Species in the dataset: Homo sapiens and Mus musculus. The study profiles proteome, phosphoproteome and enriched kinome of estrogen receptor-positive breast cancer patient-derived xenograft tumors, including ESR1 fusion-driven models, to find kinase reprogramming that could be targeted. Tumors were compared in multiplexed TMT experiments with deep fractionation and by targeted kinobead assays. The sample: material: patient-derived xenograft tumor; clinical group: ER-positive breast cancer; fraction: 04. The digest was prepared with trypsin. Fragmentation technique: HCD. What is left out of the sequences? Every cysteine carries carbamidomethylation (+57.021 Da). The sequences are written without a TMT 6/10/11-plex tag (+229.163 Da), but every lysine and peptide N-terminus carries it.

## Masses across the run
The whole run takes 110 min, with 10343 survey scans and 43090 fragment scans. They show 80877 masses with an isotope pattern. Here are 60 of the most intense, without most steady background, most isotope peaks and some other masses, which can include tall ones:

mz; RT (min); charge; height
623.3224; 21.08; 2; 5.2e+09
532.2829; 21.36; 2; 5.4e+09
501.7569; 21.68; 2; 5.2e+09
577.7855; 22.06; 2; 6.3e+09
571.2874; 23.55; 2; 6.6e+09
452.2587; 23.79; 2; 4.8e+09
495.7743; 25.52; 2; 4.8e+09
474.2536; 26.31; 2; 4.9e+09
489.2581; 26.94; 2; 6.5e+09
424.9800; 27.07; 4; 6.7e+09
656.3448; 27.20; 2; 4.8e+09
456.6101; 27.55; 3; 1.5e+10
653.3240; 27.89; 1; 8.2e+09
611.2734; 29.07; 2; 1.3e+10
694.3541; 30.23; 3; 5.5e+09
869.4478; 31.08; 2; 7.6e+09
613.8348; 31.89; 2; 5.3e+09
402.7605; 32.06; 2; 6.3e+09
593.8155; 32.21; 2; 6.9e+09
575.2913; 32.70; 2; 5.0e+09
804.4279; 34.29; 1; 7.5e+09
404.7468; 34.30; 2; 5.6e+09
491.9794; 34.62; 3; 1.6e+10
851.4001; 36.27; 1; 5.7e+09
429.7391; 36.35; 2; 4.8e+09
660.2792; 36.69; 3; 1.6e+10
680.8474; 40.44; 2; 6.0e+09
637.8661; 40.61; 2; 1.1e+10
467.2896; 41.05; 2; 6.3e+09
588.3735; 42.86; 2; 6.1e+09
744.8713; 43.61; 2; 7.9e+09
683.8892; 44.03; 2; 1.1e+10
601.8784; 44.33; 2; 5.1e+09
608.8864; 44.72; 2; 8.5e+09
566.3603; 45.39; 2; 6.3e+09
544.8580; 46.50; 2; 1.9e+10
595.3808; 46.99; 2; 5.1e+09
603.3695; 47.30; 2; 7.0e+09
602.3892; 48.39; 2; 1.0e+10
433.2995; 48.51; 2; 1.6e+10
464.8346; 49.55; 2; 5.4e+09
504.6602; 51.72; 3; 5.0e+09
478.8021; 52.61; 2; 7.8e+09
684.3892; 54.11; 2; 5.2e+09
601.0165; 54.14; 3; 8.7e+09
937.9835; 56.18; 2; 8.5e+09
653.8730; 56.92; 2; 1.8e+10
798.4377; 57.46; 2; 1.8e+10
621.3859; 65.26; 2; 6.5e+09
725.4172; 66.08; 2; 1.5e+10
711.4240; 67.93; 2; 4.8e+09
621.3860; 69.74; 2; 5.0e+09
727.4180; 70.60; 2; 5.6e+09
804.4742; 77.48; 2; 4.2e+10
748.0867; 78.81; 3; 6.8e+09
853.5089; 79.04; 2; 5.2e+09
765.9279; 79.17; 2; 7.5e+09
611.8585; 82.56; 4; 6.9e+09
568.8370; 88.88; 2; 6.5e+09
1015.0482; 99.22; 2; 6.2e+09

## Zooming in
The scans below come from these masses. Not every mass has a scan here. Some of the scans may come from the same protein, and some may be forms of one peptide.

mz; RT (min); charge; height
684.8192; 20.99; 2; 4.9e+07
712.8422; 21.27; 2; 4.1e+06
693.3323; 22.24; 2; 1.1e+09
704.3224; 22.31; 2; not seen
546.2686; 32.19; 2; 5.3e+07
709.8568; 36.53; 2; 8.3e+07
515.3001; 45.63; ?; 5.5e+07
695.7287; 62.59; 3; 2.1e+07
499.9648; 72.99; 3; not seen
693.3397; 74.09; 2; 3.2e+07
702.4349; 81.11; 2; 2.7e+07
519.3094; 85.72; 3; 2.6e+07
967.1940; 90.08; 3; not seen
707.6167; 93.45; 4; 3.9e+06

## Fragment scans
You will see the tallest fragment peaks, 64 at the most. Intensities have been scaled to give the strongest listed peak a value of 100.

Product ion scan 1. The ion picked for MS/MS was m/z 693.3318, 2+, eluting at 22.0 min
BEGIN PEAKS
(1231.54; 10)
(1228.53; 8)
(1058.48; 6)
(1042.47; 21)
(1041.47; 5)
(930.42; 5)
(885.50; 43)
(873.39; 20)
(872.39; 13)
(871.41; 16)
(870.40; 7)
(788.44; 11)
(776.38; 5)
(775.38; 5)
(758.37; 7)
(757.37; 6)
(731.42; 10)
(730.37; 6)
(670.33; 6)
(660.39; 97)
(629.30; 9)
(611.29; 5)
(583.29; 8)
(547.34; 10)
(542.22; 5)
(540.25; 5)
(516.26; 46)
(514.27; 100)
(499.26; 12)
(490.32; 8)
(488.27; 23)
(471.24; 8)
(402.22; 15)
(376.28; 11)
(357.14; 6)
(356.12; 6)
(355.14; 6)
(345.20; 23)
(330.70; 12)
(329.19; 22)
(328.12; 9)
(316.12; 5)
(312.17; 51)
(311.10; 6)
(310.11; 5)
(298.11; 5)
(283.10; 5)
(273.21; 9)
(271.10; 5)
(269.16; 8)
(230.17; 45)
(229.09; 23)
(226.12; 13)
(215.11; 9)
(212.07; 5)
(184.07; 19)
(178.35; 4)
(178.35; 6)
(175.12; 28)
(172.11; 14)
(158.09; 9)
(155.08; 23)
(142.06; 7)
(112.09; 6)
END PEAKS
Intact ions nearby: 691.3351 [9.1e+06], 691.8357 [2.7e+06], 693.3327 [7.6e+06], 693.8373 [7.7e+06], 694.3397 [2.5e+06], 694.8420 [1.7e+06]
Peaks accounted for: 175.12 -> y1 +R | 329.19 -> y3 +PG | 514.27 -> y5 +GQ | 629.30 -> y6 +D | 870.40 -> y9 +PGS | 1041.47 -> y11 +GN | 345.20 -> b1 +D | 402.22 -> b2 +G | 516.26 -> b3 +N | 670.33 -> b5 +PG | 757.37 -> b6 +S | 872.39 -> b7 +D | 158.09 -> y1-NH3 | 215.11 -> y2-NH3 | 312.17 -> y3-NH3 | 611.29 -> y6-H2O | 488.27 -> a3 | 357.14 -> internal PGSD | 542.22 -> internal PGSDGQ | 112.09 -> R-NH3 immonium | 230.17 -> intact tag
Sequence: DGNPGSDGQPGR
Estimated confidence: very strong, 99%
From: Collagen alpha-1(III) chain (Col3a1, P08121, Mus musculus)

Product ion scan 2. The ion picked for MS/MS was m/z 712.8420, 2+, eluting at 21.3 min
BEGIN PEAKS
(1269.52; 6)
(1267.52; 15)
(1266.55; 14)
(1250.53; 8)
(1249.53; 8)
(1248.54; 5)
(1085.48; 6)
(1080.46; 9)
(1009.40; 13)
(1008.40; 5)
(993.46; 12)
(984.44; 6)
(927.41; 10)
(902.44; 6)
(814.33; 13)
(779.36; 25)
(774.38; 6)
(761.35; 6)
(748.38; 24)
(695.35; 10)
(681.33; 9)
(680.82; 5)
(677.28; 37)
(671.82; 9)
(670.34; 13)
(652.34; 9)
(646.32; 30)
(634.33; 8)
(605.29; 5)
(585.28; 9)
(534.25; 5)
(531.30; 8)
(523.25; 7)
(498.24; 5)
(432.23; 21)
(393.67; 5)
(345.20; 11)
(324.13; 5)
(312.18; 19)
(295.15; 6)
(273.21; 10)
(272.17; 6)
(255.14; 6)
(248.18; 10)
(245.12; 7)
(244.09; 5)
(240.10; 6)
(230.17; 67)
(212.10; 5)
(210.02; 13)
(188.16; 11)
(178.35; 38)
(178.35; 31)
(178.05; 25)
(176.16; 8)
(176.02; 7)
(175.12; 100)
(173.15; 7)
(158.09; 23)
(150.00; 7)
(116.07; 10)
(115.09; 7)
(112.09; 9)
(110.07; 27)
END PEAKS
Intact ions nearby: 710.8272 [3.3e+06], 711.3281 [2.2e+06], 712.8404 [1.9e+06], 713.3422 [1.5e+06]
Peaks accounted for: 175.12 -> y1 +R | 523.25 -> y5 | 779.36 -> y7 +QQ | 993.46 -> y9 +VD | 432.23 -> b2 +SD | 531.30 -> b3 +V | 646.32 -> b4 +D | 774.38 -> b5 +Q | 902.44 -> b6 +Q | 158.09 -> y1-NH3 | 245.12 -> y2-NH3 | 761.35 -> y7-H2O | 112.09 -> R-NH3 immonium | 230.17 -> intact tag
Sequence: SDVDQQSSSSR
Estimated confidence: very strong, 99%
From: SUN domain-containing protein 2 (SUN2, Q9UH99, Homo sapiens)

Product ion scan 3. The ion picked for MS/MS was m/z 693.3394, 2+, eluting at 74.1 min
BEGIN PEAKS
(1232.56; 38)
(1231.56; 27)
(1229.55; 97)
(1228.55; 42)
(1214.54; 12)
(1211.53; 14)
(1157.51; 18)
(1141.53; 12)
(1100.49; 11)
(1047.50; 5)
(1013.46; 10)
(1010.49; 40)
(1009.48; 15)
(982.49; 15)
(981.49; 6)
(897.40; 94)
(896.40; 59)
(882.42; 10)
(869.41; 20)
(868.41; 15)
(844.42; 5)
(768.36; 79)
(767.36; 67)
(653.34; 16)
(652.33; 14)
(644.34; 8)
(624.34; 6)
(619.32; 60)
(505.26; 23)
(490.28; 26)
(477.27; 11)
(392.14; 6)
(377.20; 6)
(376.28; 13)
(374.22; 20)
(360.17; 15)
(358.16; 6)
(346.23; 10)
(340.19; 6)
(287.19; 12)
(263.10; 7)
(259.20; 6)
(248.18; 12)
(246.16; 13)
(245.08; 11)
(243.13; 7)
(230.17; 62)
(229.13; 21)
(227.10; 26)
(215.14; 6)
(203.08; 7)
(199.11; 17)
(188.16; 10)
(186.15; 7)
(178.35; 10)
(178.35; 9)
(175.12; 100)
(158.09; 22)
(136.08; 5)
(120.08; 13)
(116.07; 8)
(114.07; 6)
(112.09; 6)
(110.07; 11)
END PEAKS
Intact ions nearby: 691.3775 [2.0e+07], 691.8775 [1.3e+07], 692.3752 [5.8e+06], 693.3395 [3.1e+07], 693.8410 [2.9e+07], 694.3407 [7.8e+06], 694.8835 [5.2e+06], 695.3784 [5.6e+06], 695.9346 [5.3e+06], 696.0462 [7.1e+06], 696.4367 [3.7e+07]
Peaks accounted for: 175.12 -> y1 +R | 246.16 -> y2 +A | 377.20 -> y3 +M | 490.28 -> y4 +L | 619.32 -> y5 +E | 287.19 -> b1 +G | 374.22 -> b2 +S | 505.26 -> b3 +M | 652.33 -> b4 +F | 767.36 -> b5 +D | 896.40 -> b6 +E | 1009.48 -> b7 +L | 158.09 -> y1-NH3 | 229.13 -> y2-NH3 | 360.17 -> y3-NH3 | 259.20 -> a1 | 346.23 -> a2 | 477.27 -> a3 | 624.34 -> a4 | 868.41 -> a6 | 981.49 -> a7 | 358.16 -> internal DEL | 392.14 -> internal FDE | 112.09 -> R-NH3 immonium | 120.08 -> F immonium | 230.17 -> intact tag
Sequence: GSMFDELMAR
Estimated confidence: very strong, 99%
From: Nesprin-2 (SYNE2, Q8WXH0, Homo sapiens)

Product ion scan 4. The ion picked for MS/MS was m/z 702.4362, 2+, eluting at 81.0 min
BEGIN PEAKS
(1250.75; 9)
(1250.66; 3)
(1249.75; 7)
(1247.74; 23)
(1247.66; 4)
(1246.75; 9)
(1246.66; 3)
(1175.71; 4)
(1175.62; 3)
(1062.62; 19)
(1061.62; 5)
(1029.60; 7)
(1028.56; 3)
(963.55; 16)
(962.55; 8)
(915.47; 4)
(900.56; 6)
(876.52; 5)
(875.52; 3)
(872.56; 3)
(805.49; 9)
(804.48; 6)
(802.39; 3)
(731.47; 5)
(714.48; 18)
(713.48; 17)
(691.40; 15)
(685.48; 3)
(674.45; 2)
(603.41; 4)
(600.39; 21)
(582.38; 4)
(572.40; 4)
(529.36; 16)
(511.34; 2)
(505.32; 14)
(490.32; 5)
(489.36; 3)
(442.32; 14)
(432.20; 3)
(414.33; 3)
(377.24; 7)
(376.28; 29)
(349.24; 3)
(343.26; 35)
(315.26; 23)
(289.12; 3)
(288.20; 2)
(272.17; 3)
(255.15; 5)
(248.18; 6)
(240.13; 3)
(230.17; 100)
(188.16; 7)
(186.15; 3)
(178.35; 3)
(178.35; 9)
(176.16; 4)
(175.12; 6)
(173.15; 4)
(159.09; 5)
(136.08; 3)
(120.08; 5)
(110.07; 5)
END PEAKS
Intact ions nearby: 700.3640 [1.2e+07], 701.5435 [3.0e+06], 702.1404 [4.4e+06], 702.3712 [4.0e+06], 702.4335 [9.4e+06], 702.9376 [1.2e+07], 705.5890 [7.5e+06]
Peaks accounted for: 376.28 -> y1 +K | 505.32 -> y2 +E | 691.40 -> y3 +W | 804.48 -> y4 +L | 875.52 -> y5 +A | 962.55 -> y6 +S | 1061.62 -> y7 +V | 343.26 -> b1 +I | 442.32 -> b2 +V | 529.36 -> b3 +S | 600.39 -> b4 +A | 713.48 -> b5 +L | 511.34 -> b3-H2O | 582.38 -> b4-H2O | 315.26 -> a1 | 414.33 -> a2 | 572.40 -> a4 | 685.48 -> a5 | 159.09 -> W immonium | 230.17 -> intact tag
Sequence: IVSALWEK
Estimated confidence: very strong, 99%
From: Nesprin-2 (SYNE2, Q8WXH0, Homo sapiens)

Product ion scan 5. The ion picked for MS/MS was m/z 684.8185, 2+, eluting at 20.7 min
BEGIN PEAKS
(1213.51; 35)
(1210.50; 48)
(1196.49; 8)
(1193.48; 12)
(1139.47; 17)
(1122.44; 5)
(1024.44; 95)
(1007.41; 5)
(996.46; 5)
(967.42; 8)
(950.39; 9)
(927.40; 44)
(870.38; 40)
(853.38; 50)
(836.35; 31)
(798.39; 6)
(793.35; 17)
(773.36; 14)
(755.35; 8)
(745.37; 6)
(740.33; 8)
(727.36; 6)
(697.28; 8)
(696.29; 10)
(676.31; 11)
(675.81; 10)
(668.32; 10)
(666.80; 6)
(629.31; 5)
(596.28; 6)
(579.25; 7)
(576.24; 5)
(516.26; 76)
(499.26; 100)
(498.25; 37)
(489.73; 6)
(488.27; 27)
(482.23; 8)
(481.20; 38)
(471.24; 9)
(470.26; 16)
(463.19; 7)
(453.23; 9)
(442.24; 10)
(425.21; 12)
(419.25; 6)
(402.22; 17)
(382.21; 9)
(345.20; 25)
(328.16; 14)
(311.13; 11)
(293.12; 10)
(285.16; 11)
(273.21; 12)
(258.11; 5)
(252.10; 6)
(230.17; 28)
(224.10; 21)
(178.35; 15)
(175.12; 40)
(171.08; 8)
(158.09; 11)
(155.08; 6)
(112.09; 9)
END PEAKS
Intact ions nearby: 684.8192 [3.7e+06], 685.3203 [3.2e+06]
Peaks accounted for: no ion series assigned
Sequence: unassigned

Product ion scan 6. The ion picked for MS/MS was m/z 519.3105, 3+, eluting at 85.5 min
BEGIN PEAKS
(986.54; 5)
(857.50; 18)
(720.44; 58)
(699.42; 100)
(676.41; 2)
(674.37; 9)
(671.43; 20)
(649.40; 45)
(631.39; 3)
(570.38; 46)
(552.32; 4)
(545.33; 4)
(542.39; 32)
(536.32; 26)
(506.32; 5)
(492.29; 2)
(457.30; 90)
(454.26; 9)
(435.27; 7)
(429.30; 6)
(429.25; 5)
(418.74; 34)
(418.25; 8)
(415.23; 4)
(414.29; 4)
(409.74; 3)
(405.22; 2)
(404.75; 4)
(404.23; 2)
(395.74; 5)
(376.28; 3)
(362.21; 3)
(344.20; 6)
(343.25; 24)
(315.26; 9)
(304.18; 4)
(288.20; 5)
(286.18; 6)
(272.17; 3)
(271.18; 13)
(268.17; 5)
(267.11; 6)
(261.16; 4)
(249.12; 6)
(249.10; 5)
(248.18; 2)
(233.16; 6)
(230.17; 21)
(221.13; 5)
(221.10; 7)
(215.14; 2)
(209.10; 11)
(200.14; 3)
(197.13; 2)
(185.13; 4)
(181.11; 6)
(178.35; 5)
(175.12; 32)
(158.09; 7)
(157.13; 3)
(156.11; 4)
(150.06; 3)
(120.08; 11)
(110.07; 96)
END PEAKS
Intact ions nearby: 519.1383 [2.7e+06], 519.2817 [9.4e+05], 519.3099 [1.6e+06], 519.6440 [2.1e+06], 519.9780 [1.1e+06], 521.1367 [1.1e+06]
Peaks accounted for: 175.12 -> y1 +R | 288.20 -> y2 +L | 435.27 -> y3 +F | 536.32 -> y4 +T | 649.40 -> y5 +L | 720.44 -> y6 +A | 857.50 -> y7 +H | 429.25 -> y7++ | 986.54 -> y8 +E | 405.22 -> y10+++ +NI | 343.25 -> b1 +I | 457.30 -> b2 +N | 570.38 -> b3 +I | 699.42 -> b4 +E | 418.74 -> b5++ +H | 454.26 -> b6++ +A | 158.09 -> y1-NH3 | 271.18 -> y2-NH3 | 418.25 -> y3-NH3 | 631.39 -> y5-H2O | 409.74 -> b5-H2O++ | 552.32 -> b8-H2O++ | 315.26 -> a1 | 429.30 -> a2 | 542.39 -> a3 | 671.43 -> a4 | 157.13 -> internal AL-CO | 181.11 -> internal HA-CO | 185.13 -> internal AL | 197.13 -> internal LT-H2O | 209.10 -> internal HA | 215.14 -> internal LT | 221.13 -> internal TF-CO | 233.16 -> internal FL-CO | 249.10 -> internal EH-H2O | 249.12 -> internal TF | 261.16 -> internal FL | 267.11 -> internal EH | 268.17 -> internal ALT-H2O | 286.18 -> internal ALT | 344.20 -> internal LTF-H2O | 362.21 -> internal LTF | 110.07 -> H immonium | 120.08 -> F immonium | 230.17 -> intact tag
Sequence: INIEHALTFLR
Estimated confidence: very strong, 99%
From: Nesprin-2 (SYNE2, Q8WXH0, Homo sapiens)

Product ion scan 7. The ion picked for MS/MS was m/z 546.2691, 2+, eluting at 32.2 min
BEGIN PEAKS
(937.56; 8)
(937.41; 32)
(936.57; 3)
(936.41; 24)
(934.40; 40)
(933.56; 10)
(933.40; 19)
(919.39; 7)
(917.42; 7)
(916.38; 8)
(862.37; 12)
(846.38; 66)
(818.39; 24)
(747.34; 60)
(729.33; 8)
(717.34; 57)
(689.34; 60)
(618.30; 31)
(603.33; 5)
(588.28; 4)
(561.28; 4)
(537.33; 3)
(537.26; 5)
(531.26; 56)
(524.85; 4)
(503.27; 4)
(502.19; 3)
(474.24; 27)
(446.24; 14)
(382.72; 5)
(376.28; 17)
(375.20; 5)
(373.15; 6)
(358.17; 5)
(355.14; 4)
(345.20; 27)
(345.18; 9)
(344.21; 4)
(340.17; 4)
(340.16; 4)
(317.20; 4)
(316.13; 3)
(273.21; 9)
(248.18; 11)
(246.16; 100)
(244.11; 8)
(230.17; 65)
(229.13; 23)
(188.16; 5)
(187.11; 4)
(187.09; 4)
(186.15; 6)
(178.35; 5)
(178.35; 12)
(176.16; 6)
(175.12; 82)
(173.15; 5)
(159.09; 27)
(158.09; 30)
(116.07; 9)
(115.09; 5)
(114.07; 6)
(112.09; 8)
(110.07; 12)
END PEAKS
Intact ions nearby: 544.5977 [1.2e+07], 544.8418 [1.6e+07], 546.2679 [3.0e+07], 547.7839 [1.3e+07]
Peaks accounted for: 175.12 -> y1 +R | 246.16 -> y2 +A | 375.20 -> y3 +E | 561.28 -> y4 +W | 618.30 -> y5 +G | 747.34 -> y6 +E | 345.20 -> b1 +D | 474.24 -> b2 +E | 531.26 -> b3 +G | 717.34 -> b4 +W | 846.38 -> b5 +E | 917.42 -> b6 +A | 158.09 -> y1-NH3 | 229.13 -> y2-NH3 | 358.17 -> y3-NH3 | 729.33 -> y6-H2O | 317.20 -> a1 | 446.24 -> a2 | 503.27 -> a3 | 689.34 -> a4 | 818.39 -> a5 | 537.26 -> prec-H2O++ | 244.11 -> internal GW | 316.13 -> internal WE | 355.14 -> internal EGW-H2O | 373.15 -> internal EGW | 502.19 -> internal EGWE | 112.09 -> R-NH3 immonium | 159.09 -> W immonium | 230.17 -> intact tag
Sequence: DEGWEAR
Estimated confidence: very strong, 99%
From: SUN domain-containing protein 2 (SUN2, Q9UH99, Homo sapiens)

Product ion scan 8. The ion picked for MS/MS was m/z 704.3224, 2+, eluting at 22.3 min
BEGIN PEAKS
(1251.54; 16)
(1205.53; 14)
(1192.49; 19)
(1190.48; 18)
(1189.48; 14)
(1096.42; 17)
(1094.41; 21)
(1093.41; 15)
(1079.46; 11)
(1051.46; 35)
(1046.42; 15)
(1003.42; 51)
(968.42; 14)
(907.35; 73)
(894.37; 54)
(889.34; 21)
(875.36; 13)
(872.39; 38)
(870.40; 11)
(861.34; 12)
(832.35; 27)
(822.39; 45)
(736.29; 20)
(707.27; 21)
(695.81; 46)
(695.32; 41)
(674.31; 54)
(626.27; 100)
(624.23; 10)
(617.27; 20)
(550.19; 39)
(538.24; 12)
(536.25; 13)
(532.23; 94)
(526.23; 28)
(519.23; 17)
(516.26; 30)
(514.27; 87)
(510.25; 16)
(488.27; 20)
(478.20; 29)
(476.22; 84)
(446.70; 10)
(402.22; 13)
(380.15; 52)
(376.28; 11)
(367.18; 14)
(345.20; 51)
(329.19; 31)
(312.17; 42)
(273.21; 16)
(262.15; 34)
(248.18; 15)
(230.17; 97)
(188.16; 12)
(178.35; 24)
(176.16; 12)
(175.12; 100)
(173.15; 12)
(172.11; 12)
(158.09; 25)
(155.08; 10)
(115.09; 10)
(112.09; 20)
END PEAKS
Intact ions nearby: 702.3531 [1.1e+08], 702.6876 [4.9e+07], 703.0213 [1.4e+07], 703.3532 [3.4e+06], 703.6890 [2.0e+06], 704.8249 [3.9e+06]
Against scan 1, this peptide measures about 21.98 Da heavier. Shared peaks include scan 1's b1, b2, b3, y1, y3 and y5. Shifted by that mass: that scan's b7 to 894.37.
Peaks accounted for: 175.12 -> y1 +R | 329.19 -> y3 +PG | 514.27 -> y5 +GQ | 446.70 -> y9++ | 532.23 -> y11++ +GN | 345.20 -> b1 +D | 402.22 -> b2 +G | 516.26 -> b3 +N | 894.37 -> b7 | 1079.46 -> b9 +GQ | 158.09 -> y1-NH3 | 312.17 -> y3-NH3 | 875.36 -> y9-NH3 | 1046.42 -> y11-NH3 | 488.27 -> a3 | 1051.46 -> a9 | 695.32 -> prec-H2O++ | 695.81 -> prec-NH3++ | 112.09 -> R-NH3 immonium | 230.17 -> intact tag
Sequence: DGNPGSDGQPGR and a sodium ion in place of a proton (+21.982 Da), position not fixed by the fragments
Estimated confidence: strong, 90%
From: Collagen alpha-1(III) chain (Col3a1, P08121, Mus musculus)

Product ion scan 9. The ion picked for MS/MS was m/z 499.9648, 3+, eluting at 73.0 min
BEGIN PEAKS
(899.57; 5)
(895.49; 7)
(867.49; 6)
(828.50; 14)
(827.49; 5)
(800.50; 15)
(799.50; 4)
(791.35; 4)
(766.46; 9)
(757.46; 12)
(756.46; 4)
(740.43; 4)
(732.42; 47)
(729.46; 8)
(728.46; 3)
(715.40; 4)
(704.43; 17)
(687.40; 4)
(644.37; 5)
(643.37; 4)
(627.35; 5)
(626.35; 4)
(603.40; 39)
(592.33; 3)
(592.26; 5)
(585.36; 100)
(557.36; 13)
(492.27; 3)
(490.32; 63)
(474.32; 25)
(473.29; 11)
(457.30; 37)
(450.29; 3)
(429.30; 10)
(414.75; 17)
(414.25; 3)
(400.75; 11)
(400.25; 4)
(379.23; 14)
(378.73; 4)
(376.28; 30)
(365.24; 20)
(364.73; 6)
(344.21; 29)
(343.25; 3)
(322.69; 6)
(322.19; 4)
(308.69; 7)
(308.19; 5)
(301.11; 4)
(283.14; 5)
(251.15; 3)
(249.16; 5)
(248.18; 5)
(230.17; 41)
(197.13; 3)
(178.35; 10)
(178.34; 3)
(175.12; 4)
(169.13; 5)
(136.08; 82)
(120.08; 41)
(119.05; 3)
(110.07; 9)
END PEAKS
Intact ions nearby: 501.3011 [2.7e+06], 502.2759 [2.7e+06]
Peaks accounted for: 376.28 -> y1 +K | 490.32 -> y2 +N | 603.40 -> y3 +L | 766.46 -> y4 +Y | 344.21 -> b1 +N | 457.30 -> b2 +L | 585.36 -> b3 +Q | 732.42 -> b4 +F | 895.49 -> b5 +Y | 473.29 -> y2-NH3 | 715.40 -> b4-NH3 | 429.30 -> a2 | 557.36 -> a3 | 704.43 -> a4 | 867.49 -> a5 | 120.08 -> F immonium | 136.08 -> Y immonium | 230.17 -> intact tag
Sequence: NLQFYLNK
Estimated confidence: very strong, 99%
From: Nesprin-2 (SYNE2, Q8WXH0, Homo sapiens)

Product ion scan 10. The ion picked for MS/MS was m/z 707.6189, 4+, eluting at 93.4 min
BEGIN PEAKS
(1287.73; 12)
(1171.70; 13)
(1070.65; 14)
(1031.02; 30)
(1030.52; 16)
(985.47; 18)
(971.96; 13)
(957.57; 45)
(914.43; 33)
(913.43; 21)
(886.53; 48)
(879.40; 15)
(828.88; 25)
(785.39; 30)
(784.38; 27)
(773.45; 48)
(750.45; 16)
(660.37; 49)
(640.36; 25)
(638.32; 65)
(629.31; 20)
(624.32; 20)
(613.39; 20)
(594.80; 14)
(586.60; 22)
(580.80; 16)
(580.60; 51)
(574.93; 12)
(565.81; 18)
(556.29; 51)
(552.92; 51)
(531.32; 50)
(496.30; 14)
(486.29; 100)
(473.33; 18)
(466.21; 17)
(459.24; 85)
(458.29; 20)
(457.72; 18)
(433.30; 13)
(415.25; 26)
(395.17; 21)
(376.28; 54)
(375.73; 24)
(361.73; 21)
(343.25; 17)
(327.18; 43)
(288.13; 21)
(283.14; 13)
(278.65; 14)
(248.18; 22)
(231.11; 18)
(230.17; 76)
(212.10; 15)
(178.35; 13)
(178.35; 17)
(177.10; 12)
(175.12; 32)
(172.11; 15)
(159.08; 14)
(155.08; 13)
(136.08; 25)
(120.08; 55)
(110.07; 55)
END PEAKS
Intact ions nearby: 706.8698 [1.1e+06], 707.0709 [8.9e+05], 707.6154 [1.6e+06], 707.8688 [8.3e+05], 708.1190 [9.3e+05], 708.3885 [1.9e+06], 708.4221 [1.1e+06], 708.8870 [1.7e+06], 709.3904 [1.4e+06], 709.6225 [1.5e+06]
Peaks accounted for: 175.12 -> y1 +R | 531.32 -> y5 | 660.37 -> y6 +E | 773.45 -> y7 +L | 886.53 -> y8 +L | 957.57 -> y9 +A | 1070.65 -> y10 +L | 1171.70 -> y11 +T | 1030.52 -> y21++ | 415.25 -> b2 +QG | 486.29 -> b3 +A | 640.36 -> b5 +PG | 828.88 -> b16++ | 879.40 -> b17++ +T | 172.11 -> y3-H2O++ | 458.29 -> a3 | 283.14 -> internal PGQ | 110.07 -> H immonium | 230.17 -> intact tag | 1031.02 -> y21++ 13C
Sequence: QGAPGQGGGGGLSHEDTLALLEGLVSR, carrying a sodium ion in place of a proton (+21.982 Da) at an undetermined site
Estimated confidence: weak, 40%
From: SUN domain-containing protein 2 (SUN2, Q9UH99, Homo sapiens), if the peptide is right

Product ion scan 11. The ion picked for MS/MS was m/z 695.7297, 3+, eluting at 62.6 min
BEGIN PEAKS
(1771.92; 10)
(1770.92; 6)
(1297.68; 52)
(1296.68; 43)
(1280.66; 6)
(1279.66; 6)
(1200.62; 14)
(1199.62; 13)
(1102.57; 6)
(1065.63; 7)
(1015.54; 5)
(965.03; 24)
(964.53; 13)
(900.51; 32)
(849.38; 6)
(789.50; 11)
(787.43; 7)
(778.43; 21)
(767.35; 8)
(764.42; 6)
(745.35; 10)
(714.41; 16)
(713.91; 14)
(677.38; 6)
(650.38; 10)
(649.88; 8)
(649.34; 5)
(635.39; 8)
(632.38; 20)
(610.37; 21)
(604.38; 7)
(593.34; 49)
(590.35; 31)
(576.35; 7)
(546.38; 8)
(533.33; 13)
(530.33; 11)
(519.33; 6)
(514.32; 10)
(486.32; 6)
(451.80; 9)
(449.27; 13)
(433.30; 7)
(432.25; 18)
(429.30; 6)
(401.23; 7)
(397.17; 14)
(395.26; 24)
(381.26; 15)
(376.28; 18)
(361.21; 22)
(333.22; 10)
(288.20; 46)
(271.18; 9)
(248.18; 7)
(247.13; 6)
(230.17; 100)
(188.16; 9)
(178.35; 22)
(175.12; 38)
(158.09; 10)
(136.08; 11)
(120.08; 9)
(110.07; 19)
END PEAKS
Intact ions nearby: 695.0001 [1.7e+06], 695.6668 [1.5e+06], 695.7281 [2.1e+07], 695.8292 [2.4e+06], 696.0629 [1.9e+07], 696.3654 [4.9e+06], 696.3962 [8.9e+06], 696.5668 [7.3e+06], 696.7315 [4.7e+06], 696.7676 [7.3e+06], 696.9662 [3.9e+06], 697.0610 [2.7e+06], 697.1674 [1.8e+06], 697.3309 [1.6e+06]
Peaks accounted for: 175.12 -> y1 +R | 288.20 -> y2 +L | 530.33 -> y4 +IE | 787.43 -> y6 +QE | 900.51 -> y7 +I | 1015.54 -> y8 +D | 1102.57 -> y9 +S | 1199.62 -> y10 +P | 1296.68 -> y11 +P | 361.21 -> b1 +M | 432.25 -> b2 +A | 789.50 -> b3 +K | 395.26 -> b3++ | 593.34 -> b7++ | 649.88 -> b8++ +I | 713.91 -> b9++ +Q | 778.43 -> b10++ +E | 158.09 -> y1-NH3 | 271.18 -> y2-NH3 | 1279.66 -> y11-NH3 | 333.22 -> a1 | 397.17 -> internal PPSD | 230.17 -> intact tag | 650.38 -> b8++ 13C | 714.41 -> b9++ 13C | 1200.62 -> y10 13C | 1280.66 -> y11-NH3 13C | 1297.68 -> y11 13C
Sequence: MAKPPSDIQEIELR
Estimated confidence: very strong, 99%
From: Nesprin-2 (SYNE2, Q8WXH0, Homo sapiens)

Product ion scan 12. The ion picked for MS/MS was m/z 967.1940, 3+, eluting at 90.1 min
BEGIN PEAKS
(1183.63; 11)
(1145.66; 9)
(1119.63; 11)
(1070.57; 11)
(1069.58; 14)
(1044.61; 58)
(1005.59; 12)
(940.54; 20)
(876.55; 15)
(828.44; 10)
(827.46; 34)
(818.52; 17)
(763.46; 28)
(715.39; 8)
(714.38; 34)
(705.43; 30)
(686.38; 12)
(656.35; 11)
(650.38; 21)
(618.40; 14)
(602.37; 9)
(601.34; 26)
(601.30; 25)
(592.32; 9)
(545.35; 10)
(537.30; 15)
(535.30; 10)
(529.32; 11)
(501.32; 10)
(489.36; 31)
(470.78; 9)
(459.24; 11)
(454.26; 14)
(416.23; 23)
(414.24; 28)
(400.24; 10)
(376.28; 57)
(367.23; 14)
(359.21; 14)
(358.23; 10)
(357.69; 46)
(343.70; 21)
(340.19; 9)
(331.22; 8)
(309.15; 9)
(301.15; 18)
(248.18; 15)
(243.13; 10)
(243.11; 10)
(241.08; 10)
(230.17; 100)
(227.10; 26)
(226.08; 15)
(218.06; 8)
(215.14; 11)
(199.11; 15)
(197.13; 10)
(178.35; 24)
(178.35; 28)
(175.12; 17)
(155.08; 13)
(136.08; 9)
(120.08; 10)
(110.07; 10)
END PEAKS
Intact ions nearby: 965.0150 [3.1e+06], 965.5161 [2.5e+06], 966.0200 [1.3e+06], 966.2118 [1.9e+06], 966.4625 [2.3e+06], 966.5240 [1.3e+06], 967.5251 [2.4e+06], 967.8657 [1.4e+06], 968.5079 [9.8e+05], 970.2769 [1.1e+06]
Peaks accounted for: 376.28 -> y1 +K | 489.36 -> y2 +L | 618.40 -> y3 +E | 705.43 -> y4 +S | 818.52 -> y5 +L | 1044.61 -> y7 +PE | 1145.66 -> y8 +T | 367.23 -> b1 +H | 454.26 -> b2 +S | 601.30 -> b3 +M[Oxidation] | 301.15 -> b3++ | 714.38 -> b4 +I | 357.69 -> b4++ | 827.46 -> b5 +L | 414.24 -> b5++ | 940.54 -> b6 +L | 470.78 -> b6++ | 1069.58 -> b7 +E | 535.30 -> b7++ | 1183.63 -> b8 +N | 592.32 -> b8++ | 656.35 -> b9++ +Q | 537.30 -> b3-CH4SO | 650.38 -> b4-CH4SO | 763.46 -> b5-CH4SO | 876.55 -> b6-CH4SO | 1005.59 -> b7-CH4SO | 1119.63 -> b8-CH4SO | 686.38 -> a4 | 197.13 -> internal LT-H2O | 199.11 -> internal TP | 215.14 -> internal LT | 218.06 -> internal GC | 227.10 -> internal PE | 243.11 -> internal NQ | 243.13 -> internal LE | 340.19 -> internal PEL | 110.07 -> H immonium | 230.17 -> intact tag
Sequence: HSM[Oxidation]ILLENQIGCLTPELSELK
Estimated confidence: very strong, 99%
From: Nesprin-2 (SYNE2, Q8WXH0, Homo sapiens)

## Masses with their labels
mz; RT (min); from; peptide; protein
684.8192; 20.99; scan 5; unassigned; -
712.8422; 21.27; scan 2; SDVDQQSSSSR; SUN2
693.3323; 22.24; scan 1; DGNPGSDGQPGR; Col3a1
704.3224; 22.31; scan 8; DGNPGSDGQPGR and a sodium ion in place of a proton (+21.982 Da), position not fixed by the fragments; Col3a1
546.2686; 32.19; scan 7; DEGWEAR; SUN2
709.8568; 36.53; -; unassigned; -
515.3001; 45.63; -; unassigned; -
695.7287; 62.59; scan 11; MAKPPSDIQEIELR; SYNE2
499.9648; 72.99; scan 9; NLQFYLNK; SYNE2
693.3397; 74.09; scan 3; GSMFDELMAR; SYNE2
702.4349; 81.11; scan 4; IVSALWEK; SYNE2
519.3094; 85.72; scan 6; INIEHALTFLR; SYNE2
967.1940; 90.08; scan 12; HSM[Oxidation]ILLENQIGCLTPELSELK; SYNE2
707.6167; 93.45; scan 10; QGAPGQGGGGGLSHEDTLALLEGLVSR + a sodium ion in place of a proton (+21.982 Da) (site open) (only a guess); SUN2, if the peptide is right

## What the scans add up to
- Scans 2 and 7: 2 peptides of SUN domain-containing protein 2 (SUN2, Q9UH99, Homo sapiens). These scans cover residues 144-154 and 258-264 of its 717 residues. Scan 10 may belong here too.
- Scans 3, 4, 6, 9, 11 and 12: 6 peptides of Nesprin-2 (SYNE2, Q8WXH0, Homo sapiens). These scans cover residues 92-102, 777-786, 1600-1607, 1795-1815, 3442-3449 and 6579-6592 of its 6885 residues.